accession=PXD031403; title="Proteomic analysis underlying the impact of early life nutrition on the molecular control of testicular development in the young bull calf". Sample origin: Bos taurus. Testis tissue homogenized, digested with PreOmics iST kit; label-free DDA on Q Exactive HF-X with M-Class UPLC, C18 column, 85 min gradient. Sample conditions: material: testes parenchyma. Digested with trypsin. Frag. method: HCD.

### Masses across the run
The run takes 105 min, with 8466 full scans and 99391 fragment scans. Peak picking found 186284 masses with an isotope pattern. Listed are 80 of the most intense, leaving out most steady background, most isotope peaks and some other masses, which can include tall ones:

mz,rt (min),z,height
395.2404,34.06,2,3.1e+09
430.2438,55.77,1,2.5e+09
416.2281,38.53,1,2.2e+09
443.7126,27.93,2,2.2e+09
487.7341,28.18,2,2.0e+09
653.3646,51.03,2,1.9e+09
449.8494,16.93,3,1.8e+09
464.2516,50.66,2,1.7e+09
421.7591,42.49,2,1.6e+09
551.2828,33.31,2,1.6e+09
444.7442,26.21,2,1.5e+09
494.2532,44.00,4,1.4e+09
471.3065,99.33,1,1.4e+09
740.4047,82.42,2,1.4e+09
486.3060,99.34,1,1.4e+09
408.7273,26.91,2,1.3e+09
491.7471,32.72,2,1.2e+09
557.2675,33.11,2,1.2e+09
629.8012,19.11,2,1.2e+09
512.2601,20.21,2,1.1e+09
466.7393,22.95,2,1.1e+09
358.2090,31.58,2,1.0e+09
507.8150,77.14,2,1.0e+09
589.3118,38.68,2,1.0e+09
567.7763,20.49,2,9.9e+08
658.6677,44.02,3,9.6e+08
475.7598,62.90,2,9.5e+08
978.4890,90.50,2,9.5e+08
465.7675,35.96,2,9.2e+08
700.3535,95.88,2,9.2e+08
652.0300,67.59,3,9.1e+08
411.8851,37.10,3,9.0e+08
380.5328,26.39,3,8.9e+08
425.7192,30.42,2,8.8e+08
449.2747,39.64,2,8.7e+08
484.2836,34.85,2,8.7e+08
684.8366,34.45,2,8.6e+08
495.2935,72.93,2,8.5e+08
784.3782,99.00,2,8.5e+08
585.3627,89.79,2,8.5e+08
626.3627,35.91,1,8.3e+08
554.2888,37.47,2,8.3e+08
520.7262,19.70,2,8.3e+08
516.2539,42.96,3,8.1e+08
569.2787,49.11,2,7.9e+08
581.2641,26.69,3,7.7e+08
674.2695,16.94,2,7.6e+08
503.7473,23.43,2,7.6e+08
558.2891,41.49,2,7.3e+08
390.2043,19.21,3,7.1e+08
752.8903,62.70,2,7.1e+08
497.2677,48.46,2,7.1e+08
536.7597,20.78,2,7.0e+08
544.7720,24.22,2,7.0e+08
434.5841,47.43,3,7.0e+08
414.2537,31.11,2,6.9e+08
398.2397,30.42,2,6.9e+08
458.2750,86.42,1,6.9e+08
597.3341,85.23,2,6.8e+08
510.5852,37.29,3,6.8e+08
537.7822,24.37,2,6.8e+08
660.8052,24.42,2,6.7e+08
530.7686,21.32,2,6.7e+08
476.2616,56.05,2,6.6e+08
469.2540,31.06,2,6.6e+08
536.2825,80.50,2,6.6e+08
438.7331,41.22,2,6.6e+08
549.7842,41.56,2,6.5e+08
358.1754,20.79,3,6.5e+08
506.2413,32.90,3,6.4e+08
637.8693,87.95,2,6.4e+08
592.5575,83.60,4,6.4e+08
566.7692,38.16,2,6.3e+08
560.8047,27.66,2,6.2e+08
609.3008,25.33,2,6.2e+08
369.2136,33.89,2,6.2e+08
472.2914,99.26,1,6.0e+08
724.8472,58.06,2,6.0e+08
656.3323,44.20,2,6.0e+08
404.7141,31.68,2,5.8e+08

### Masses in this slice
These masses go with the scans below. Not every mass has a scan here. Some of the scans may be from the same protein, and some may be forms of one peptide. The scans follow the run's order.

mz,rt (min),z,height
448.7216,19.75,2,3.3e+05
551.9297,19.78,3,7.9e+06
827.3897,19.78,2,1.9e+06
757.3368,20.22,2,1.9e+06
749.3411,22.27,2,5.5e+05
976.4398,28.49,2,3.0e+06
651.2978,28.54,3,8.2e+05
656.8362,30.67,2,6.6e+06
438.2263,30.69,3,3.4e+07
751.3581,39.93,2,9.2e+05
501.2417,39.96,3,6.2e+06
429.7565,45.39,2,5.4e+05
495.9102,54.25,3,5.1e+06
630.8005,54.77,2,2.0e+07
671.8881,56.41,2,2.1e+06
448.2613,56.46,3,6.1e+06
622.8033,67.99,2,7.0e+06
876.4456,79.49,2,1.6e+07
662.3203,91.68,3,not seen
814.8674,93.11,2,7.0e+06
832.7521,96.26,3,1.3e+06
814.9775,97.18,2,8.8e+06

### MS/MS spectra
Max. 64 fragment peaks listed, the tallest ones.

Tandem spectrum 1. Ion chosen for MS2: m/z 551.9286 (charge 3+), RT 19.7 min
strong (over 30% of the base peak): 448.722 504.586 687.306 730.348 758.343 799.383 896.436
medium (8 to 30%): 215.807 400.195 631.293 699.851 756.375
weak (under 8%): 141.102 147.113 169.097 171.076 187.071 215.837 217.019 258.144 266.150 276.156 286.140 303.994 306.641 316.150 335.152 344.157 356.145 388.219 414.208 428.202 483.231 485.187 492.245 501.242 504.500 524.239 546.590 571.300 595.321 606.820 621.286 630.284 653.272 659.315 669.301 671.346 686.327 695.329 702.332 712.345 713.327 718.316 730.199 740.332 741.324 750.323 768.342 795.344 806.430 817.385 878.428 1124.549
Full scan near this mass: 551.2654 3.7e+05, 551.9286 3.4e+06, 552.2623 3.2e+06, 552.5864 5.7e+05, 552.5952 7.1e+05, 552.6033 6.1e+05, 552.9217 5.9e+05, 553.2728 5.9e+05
Best hit: REAGSEGAPPAPEEEK (confident)
Ions assigned:
147.113	y1 +K
276.156	y2 +E
631.293	y5 +PEE
316.150	y5++
702.332	y6 +A
799.383	y7 +P
400.195	y7++
896.436	y8 +P
448.722	y8++
414.208	b4
501.242	b5 +S
630.284	b6 +E
687.306	b7 +G
344.157	b7++
758.343	b8 +A
428.202	b9++ +P
258.144	y2-H2O
878.428	y8-H2O
483.231	b5-H2O
306.641	b6-H2O++
669.301	b7-H2O
335.152	b7-H2O++
740.332	b8-H2O
659.315	a7
730.348	a8
141.102	internal-AP-CO
169.097	internal-AP
187.071	internal-EG
266.150	internal-APP
356.145	internal-PEE
485.187	internal-PEEE
492.245	internal-PPAPE
524.239	internal-PAPEE
621.286	internal-PPAPEE

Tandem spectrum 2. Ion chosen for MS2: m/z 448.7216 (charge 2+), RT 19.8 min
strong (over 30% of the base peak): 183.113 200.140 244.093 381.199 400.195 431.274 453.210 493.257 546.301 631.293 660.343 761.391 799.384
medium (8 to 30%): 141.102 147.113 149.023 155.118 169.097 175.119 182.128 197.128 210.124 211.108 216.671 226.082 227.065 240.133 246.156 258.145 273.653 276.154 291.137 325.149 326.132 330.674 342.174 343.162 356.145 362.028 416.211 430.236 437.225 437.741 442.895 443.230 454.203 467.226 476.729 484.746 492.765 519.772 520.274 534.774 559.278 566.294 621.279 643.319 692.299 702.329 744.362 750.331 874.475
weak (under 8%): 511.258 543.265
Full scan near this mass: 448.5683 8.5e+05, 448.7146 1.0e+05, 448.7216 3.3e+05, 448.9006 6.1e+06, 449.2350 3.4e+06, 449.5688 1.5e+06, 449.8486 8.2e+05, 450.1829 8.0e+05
Compared with scan 1, the neutral mass is about 757.34 Da lighter. Recurring here: scan 1's y1, y2, y5, y6, y7 and y7++.
Best hit: PPAPEEEK (confident)
Ions assigned:
147.113	y1 +K
276.154	y2 +E
631.293	y5 +PEE
702.329	y6 +A
799.384	y7 +P
400.195	y7++
750.331	b7
258.145	y2-H2O

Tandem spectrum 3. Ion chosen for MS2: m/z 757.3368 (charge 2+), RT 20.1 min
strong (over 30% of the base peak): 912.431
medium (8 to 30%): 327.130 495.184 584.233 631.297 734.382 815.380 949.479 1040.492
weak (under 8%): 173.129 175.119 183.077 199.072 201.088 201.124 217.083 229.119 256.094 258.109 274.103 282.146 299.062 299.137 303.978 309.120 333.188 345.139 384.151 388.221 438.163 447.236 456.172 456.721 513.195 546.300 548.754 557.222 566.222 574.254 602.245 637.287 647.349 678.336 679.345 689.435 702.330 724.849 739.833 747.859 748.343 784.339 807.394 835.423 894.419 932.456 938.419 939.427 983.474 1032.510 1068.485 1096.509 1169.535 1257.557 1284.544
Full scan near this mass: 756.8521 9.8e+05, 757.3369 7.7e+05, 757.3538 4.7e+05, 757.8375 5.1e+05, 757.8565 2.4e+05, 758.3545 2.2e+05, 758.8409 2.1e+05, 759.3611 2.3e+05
Best hit: EAGSEGAPP(+15.99)APEEEK (leaning)
Ions assigned:
631.297	y5
702.330	y6 +A
815.380	y7 +P(+15.99)
912.431	y8 +P
456.721	y8++
983.474	y9 +A
1040.492	y10 +G
1169.535	y11 +E
201.088	b2 +EA
258.109	b3 +G
345.139	b4 +S
602.245	b7 +EGA
894.419	y8-H2O
183.077	b2-H2O
327.130	b4-H2O
456.172	b5-H2O
513.195	b6-H2O
584.233	b7-H2O
199.072	internal-SE-H2O
217.083	internal-SE
256.094	internal-GSE-H2O
274.103	internal-GSE
282.146	internal-APP(+15.99)
637.287	internal-PP(+15.99)APEE

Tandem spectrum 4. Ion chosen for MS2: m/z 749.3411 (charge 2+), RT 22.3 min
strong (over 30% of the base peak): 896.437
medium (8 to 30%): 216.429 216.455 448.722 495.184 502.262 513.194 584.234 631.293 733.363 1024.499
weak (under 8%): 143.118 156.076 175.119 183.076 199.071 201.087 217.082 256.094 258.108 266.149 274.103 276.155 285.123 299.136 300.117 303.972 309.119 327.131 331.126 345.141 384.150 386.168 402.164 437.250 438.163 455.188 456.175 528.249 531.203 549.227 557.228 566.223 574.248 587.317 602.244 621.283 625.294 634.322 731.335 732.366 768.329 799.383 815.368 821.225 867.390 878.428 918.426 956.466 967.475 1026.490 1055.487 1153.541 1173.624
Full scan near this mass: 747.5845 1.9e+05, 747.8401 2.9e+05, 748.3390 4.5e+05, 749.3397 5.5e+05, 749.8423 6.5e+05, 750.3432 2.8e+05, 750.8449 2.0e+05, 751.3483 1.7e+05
Compared with scan 1, this peptide measures about 156.10 Da lighter. The peaks in common include scan 1's y2, y5, y7, y8 and y8++. Shifted by that mass: scan 1's b4 to 258.108 (b3 here), b5 to 345.141 (b4 here), b7 to 531.203 (b6 here), b8 to 602.244 (b7 here).
Best hit: EAGSEGAPPAPEEEK (confident)
Ions assigned:
276.155	y2 +EK
631.293	y5 +PEE
799.383	y7 +PA
896.437	y8 +P
448.722	y8++
967.475	y9 +A
1024.499	y10 +G
1153.541	y11 +E
201.087	b2 +EA
258.108	b3 +G
345.141	b4 +S
531.203	b6 +EG
602.244	b7 +A
867.390	b10 +PPA
878.428	y8-H2O
183.076	b2-H2O
327.131	b4-H2O
456.175	b5-H2O
513.194	b6-H2O
584.234	b7-H2O
574.248	a7
199.071	internal-SE-H2O
217.082	internal-SE
256.094	internal-GSE-H2O
266.149	internal-APP
274.103	internal-GSE
331.126	internal-GSEG

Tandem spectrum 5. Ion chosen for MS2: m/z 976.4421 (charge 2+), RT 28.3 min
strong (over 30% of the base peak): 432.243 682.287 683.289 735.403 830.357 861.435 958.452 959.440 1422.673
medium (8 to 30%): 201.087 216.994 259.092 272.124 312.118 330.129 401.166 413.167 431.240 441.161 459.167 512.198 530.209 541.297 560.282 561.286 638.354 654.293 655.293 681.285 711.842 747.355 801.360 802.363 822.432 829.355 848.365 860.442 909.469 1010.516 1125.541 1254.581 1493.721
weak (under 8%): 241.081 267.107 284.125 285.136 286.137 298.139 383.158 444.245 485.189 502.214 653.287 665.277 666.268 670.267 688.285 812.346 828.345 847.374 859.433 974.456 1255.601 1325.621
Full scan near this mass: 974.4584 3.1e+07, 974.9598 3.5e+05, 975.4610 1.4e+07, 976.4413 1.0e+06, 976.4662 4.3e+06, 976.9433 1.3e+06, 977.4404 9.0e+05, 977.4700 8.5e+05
Best hit: EEAEAPAEDTSSPPPPEAK (confident)
Ions assigned:
444.245	y4
541.297	y5 +P
638.354	y6 +P
735.403	y7 +P
822.432	y8 +S
909.469	y9 +S
1010.516	y10 +T
1125.541	y11 +D
1254.581	y12 +E
1325.621	y13 +A
1422.673	y14 +P
711.842	y14++
1493.721	y15 +A
747.355	y15++
259.092	b2 +EE
330.129	b3 +A
459.167	b4 +E
530.209	b5 +A
241.081	b2-H2O
312.118	b3-H2O
441.161	b4-H2O
512.198	b5-H2O
502.214	a5
272.124	internal-AEA
298.139	internal-EAP
401.166	internal-EAEA
413.167	internal-PAED

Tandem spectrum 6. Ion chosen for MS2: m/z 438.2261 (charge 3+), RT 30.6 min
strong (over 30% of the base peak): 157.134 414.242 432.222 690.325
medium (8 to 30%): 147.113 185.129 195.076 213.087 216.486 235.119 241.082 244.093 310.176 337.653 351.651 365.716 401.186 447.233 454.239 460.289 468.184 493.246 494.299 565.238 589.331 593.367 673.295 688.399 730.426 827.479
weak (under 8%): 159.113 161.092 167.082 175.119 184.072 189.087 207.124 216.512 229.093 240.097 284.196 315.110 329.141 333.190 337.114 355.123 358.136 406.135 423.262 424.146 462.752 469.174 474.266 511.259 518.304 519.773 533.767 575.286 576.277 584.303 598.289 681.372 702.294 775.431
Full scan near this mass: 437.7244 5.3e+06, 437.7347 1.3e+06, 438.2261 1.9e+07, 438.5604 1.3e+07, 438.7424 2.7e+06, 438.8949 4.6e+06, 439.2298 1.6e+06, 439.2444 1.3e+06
Best hit: QENNPHVALYK (confident)
Ions assigned:
147.113	y1 +K
310.176	y2 +Y
423.262	y3 +L
494.299	y4 +A
593.367	y5 +V
730.426	y6 +H
365.716	y6++
827.479	y7 +P
414.242	y7++
462.752	y8-NH3++
519.773	y9-NH3++
240.097	b2-H2O
241.082	b2-NH3
355.123	b3-NH3
468.184	b4-H2O
469.174	b4-NH3
565.238	b5-H2O
702.294	b6-H2O
351.651	b6-H2O++
401.186	b7-H2O++
493.246	b9-H2O++
432.222	precursor-H2O+++
157.134	internal-AL-CO
185.129	internal-AL
207.124	internal-PH-CO
229.093	internal-NN
235.119	internal-PH
244.093	internal-EN
284.196	internal-VAL
358.136	internal-ENN
681.372	internal-PHVALY
Further peaks fit a co-eluting peptide: TSVETALR/2 at m/z 438.74, with y1 175.119, b2 189.087, y4 460.289, y5 589.331, y6 688.399, y7 775.431

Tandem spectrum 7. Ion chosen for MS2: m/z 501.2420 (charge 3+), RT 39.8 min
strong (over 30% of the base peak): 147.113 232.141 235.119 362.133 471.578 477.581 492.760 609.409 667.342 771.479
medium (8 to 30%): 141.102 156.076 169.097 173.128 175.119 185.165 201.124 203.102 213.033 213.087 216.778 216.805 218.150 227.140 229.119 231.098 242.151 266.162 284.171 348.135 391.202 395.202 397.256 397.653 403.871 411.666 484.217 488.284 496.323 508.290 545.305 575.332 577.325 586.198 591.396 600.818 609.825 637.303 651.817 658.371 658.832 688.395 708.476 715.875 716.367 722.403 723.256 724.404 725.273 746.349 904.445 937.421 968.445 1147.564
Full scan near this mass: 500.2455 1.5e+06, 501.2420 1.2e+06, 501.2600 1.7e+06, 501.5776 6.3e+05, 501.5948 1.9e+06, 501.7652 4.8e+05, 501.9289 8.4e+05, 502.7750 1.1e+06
Best hit: IDPHAPSEM(+15.99)LYGR (fairly confident)
Ions assigned:
175.119	y1 +R
232.141	y2 +G
395.202	y3 +Y
508.290	y4 +L
968.445	y8
637.303	y11++ +PHA
229.119	b2 +ID
201.124	a2

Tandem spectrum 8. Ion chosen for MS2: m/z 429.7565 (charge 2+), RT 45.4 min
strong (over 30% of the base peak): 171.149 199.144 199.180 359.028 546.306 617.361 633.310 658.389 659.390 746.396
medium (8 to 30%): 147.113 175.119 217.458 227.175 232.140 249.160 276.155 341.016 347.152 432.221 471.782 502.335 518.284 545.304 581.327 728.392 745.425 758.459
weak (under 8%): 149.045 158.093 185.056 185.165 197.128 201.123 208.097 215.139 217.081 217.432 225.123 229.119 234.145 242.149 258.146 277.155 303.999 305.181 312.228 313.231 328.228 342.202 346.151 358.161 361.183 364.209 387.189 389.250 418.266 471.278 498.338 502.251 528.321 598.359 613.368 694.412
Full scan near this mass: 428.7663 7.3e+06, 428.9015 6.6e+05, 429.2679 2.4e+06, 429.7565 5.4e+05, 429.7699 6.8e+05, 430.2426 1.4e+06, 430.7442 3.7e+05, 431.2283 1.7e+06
Best hit: LQDLTLR (fairly confident)
Ions assigned:
175.119	y1 +R
389.250	y3 +TL
502.335	y4 +L
617.361	y5 +D
745.425	y6 +Q
242.149	b2 +LQ
158.093	y1-NH3
728.392	y6-NH3
364.209	y6-H2O++
225.123	b2-NH3
Further peaks fit a co-eluting peptide: VVLLAEGR/2 at m/z 428.77, with b2 199.144, y2 232.140, b3 312.228, y3 361.183, y4 432.221, y5 545.304, y6 658.389

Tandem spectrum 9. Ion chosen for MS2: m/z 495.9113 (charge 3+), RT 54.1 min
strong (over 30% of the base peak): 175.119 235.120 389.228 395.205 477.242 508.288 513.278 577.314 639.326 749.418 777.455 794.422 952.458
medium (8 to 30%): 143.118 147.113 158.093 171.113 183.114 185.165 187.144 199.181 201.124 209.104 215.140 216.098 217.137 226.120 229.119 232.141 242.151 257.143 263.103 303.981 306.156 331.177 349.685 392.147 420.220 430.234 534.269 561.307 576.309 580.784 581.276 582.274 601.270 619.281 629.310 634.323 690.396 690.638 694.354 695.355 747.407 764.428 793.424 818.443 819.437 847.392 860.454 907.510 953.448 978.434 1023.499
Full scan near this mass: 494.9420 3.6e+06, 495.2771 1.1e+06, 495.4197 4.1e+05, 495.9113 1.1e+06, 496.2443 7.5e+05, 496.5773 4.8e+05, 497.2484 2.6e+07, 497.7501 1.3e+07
Against scan 7, this peptide measures about 15.99 Da lighter. Recurring here: that scan's b2, y1, y2, y3 and y4. Moved by the same mass, divided by the ion's charge: scan 7's y8 to 952.458, y11++ to 629.310.
Best hit: IDPHAPSEMLYGR (confident)
Ions assigned:
175.119	y1 +R
232.141	y2 +G
395.205	y3 +Y
508.288	y4 +L
639.326	y5 +M
952.458	y8 +PSE
1023.499	y9 +A
580.784	y10++ +H
629.310	y11++ +P
229.119	b2 +ID
534.269	b5 +PHA
847.392	b8 +PSE
978.434	b9 +M
158.093	y1-NH3
201.124	a2
306.156	internal-PHA
619.281	internal-PHAPSE
Further peaks fit a co-eluting peptide: SQIHDIVLVGGSTR/3 at m/z 494.61, with b2 216.098, y4 420.220, y5 477.242, y6 576.309, b6 694.354, b7 793.424

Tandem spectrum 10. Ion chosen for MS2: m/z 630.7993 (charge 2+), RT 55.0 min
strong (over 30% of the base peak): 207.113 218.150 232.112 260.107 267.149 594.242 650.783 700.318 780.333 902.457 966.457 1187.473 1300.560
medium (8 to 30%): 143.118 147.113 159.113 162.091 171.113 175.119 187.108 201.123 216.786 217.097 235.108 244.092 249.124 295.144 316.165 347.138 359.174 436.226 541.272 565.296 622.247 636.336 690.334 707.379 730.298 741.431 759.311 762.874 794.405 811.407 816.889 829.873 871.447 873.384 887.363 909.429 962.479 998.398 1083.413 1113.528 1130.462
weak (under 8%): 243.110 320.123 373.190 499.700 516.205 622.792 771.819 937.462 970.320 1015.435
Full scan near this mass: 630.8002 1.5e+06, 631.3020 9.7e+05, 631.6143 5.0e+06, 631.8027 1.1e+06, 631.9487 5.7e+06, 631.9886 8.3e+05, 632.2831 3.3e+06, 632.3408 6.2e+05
Best hit: FFGDSAASM(+15.99)AIK (confident)
Ions assigned:
147.113	y1 +K
565.296	y5
636.336	y6 +A
707.379	y7 +A
794.405	y8 +S
909.429	y9 +D
966.457	y10 +G
1113.528	y11 +F
295.144	b2 +FF
902.457	y10-CH4SO
267.149	a2
320.123	internal-FGD
Further peaks fit a co-eluting peptide: FSVC(+57.02)VLGDQQHC(+57.02)DEAK/3 at m/z 631.61, with y2 218.150, b2 235.108, y5 622.247, y6 759.311, y7 887.363, y10 1187.473, y11 1300.560

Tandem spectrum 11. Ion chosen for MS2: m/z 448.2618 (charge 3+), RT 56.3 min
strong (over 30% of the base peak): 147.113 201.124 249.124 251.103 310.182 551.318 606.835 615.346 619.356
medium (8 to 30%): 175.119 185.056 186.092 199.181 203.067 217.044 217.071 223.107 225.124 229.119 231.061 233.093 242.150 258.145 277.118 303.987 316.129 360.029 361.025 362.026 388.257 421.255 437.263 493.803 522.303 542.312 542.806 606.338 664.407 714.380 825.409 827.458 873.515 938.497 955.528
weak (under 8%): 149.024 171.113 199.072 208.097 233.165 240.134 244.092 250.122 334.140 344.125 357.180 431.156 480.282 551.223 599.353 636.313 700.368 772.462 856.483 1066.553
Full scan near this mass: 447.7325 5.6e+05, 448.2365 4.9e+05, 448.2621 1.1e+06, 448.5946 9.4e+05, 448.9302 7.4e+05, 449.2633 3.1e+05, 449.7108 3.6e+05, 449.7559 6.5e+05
Best hit: LQDLTLRDLQK (confident)
Ions assigned:
147.113	y1 +K
388.257	y3 +LQ
772.462	y6 +LRD
873.515	y7 +T
437.263	y7++
493.803	y8++ +L
551.318	y9++ +D
615.346	y10++ +Q
242.150	b2 +LQ
357.180	b3 +D
955.528	b8
258.145	y2-NH3
856.483	y7-NH3
542.312	y9-H2O++
542.806	y9-NH3++
606.338	y10-H2O++
606.835	y10-NH3++
225.124	b2-NH3
938.497	b8-NH3
201.124	internal-DL-CO
229.119	internal-DL
244.092	internal-QD

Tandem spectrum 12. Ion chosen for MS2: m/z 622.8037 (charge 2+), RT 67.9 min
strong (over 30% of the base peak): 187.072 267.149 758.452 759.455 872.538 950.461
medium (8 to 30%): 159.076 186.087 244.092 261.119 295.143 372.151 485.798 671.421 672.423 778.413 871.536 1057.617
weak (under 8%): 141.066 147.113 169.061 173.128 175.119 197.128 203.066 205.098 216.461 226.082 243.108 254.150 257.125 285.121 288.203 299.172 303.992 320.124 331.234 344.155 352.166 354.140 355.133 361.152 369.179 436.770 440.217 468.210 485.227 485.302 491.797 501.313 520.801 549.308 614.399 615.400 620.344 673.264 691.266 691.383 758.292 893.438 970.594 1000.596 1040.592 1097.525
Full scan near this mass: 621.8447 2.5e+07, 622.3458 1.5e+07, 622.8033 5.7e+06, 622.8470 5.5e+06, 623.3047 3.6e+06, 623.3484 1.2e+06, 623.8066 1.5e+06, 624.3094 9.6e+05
Against scan 10, this peptide measures about 15.99 Da lighter. Recurring here: that scan's b2 and y1. Shifted by that mass: that scan's y5 to 549.308, y6 to 620.344, y7 to 691.383, y8 to 778.413, y9 to 893.438.
Best hit: FFGDSAASMAIK (confident)
Ions assigned:
147.113	y1 +K
331.234	y3 +AI
549.308	y5 +SM
620.344	y6 +A
691.383	y7 +A
778.413	y8 +S
893.438	y9 +D
950.461	y10 +G
1097.525	y11 +F
295.143	b2 +FF
352.166	b3 +G
267.149	a2
320.124	internal-FGD
361.152	internal-AASM
Further peaks fit a co-eluting peptide: DAGQISGLNVLR/2 at m/z 621.84, with y1 175.119, b2 187.072, b3 244.092, y2 288.203, b4 372.151, y4 501.313, y5 614.399, y6 671.421, y7 758.452, y8 871.536

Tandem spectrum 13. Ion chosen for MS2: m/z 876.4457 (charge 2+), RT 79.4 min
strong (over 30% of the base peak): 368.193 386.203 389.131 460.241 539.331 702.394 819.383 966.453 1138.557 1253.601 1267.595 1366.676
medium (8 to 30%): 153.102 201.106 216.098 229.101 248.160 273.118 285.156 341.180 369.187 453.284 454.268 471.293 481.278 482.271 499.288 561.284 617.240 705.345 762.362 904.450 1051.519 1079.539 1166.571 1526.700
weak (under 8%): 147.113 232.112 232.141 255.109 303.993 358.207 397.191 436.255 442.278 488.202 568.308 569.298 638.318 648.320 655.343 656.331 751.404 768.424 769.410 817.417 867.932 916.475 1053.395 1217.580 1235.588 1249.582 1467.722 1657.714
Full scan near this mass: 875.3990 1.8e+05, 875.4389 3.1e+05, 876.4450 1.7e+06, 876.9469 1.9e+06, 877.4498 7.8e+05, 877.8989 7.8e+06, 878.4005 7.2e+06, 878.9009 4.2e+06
Best hit: LGNTISSLFGGGSTPDTK (confident)
Ions assigned:
147.113	y1 +K
248.160	y2 +T
460.241	y4 +PD
561.284	y5 +T
648.320	y6 +S
705.345	y7 +G
762.362	y8 +G
819.383	y9 +G
966.453	y10 +F
1079.539	y11 +L
1166.571	y12 +S
1253.601	y13 +S
1366.676	y14 +I
1467.722	y15 +T
285.156	b3 +LGN
386.203	b4 +T
499.288	b5 +I
1235.588	y13-H2O
153.102	b2-H2O
368.193	b4-H2O
481.278	b5-H2O
568.308	b6-H2O
569.298	b6-NH3
655.343	b7-H2O
656.331	b7-NH3
768.424	b8-H2O
769.410	b8-NH3
916.475	b9-NH3
358.207	a4
471.293	a5
867.932	precursor-NH3++
216.098	internal-NT
255.109	internal-GNT-H2O
273.118	internal-GNT

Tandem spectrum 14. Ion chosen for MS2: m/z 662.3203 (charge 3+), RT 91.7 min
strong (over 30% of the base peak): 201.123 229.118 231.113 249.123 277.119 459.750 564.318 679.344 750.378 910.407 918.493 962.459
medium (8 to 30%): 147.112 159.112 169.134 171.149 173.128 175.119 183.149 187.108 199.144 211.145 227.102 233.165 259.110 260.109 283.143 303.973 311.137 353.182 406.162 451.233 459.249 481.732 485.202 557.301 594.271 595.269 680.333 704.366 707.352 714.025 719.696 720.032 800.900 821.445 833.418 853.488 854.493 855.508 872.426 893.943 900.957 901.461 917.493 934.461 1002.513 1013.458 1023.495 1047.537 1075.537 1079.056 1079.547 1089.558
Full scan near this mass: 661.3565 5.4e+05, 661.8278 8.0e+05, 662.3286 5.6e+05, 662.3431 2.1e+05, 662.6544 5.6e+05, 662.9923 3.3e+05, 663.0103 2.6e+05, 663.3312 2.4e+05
Best hit: VTRAEFEELC(+57.02)ADLFER (confident)
Ions assigned:
175.119	y1 +R
451.233	y3 +FE
564.318	y4 +L
679.344	y5 +D
750.378	y6 +A
910.407	y7 +C(+57.02)
1023.495	y8 +L
201.123	b2 +VT
557.301	b5 +RAE
704.366	b6 +F
833.418	b7 +E
962.459	b8 +E
481.732	b8++
1075.537	b9 +L
173.128	a2
934.461	a8
Further peaks fit a co-eluting peptide: EFEPLLNWM(+15.99)K/2 at m/z 661.83, with y1 147.112, b2 277.119, b3 406.162, y4 594.271, y5 707.352, y7 917.493

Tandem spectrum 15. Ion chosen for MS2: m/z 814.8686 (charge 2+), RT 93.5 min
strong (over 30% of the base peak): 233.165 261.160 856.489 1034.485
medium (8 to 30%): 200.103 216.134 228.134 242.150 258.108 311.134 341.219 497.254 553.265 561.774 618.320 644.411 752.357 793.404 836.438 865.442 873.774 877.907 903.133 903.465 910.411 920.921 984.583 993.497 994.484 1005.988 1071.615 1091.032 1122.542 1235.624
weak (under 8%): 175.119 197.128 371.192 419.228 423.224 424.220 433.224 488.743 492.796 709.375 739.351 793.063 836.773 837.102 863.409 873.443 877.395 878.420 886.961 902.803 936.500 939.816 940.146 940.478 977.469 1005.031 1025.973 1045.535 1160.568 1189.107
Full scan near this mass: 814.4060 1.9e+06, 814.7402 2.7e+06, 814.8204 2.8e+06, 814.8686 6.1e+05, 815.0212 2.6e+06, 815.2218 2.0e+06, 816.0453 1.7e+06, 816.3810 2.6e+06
Best hit: AEFEELC(+57.02)ADLFER (tentative)
Ions assigned:
175.119	y1 +R
910.411	y7
433.224	y3-H2O
Further peaks fit a co-eluting peptide: KLHDEEIQELQAQIQEQHVQIDMDVSKPDLTAALR/5 at m/z 814.62, with y6 644.411, b6 752.357, y8 856.489, b7 865.442, y9 984.583, b8 993.497, y10 1071.615, b9 1122.542, b10 1235.624

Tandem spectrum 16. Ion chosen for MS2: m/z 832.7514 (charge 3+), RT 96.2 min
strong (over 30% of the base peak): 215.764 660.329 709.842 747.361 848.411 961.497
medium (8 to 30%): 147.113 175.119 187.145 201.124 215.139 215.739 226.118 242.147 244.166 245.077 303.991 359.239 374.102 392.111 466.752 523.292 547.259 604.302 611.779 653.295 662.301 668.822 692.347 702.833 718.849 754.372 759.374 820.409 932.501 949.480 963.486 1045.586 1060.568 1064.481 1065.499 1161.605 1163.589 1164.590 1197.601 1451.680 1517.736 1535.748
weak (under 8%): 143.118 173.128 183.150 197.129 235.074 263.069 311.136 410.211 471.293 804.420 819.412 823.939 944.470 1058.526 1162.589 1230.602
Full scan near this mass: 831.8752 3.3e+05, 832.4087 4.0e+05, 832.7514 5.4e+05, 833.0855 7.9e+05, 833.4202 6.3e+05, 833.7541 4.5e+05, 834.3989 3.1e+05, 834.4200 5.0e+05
Best hit: no peptide assigned

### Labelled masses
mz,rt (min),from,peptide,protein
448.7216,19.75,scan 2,PPAPEEEK,HYOU1
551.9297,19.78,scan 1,REAGSEGAPPAPEEEK,HYOU1
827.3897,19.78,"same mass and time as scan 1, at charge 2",REAGSEGAPPAPEEEK,HYOU1
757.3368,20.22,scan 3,EAGSEGAPP(+15.99)APEEEK (uncertain),"HYOU1, if the peptide is right"
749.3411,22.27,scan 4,EAGSEGAPPAPEEEK,HYOU1
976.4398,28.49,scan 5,EEAEAPAEDTSSPPPPEAK,HYOU1
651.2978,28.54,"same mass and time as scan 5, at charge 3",EEAEAPAEDTSSPPPPEAK,HYOU1
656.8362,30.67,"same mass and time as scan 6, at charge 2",QENNPHVALYK,HYOU1
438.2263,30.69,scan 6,QENNPHVALYK,HYOU1
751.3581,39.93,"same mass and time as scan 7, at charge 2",IDPHAPSEM(+15.99)LYGR,LANCL1
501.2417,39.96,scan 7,IDPHAPSEM(+15.99)LYGR,LANCL1
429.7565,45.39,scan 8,LQDLTLR,HYOU1
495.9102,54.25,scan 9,IDPHAPSEMLYGR,LANCL1
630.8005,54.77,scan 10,FFGDSAASM(+15.99)AIK,HYOU1
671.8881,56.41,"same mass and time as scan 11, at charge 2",LQDLTLRDLQK,HYOU1
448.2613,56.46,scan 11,LQDLTLRDLQK,HYOU1
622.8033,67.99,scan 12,FFGDSAASMAIK,HYOU1
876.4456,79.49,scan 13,LGNTISSLFGGGSTPDTK,HYOU1
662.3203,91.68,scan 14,VTRAEFEELC(+57.02)ADLFER,HYOU1
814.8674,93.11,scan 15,AEFEELC(+57.02)ADLFER (uncertain),"HYOU1, if the peptide is right"
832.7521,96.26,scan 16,unassigned,-
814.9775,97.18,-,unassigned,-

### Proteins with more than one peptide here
- Scans 1, 2, 4, 5, 6, 8, 10, 11, 12, 13 and 14: 10 peptides of Hypoxia up-regulated protein 1 (HYOU1, A0A3Q1MJM1). These scans cover residues 127-138, 154-164, 390-405, 624-641, 671-689, 717-732 and 770-780 of its 1049 residues. Scans 3 and 15 may belong here too.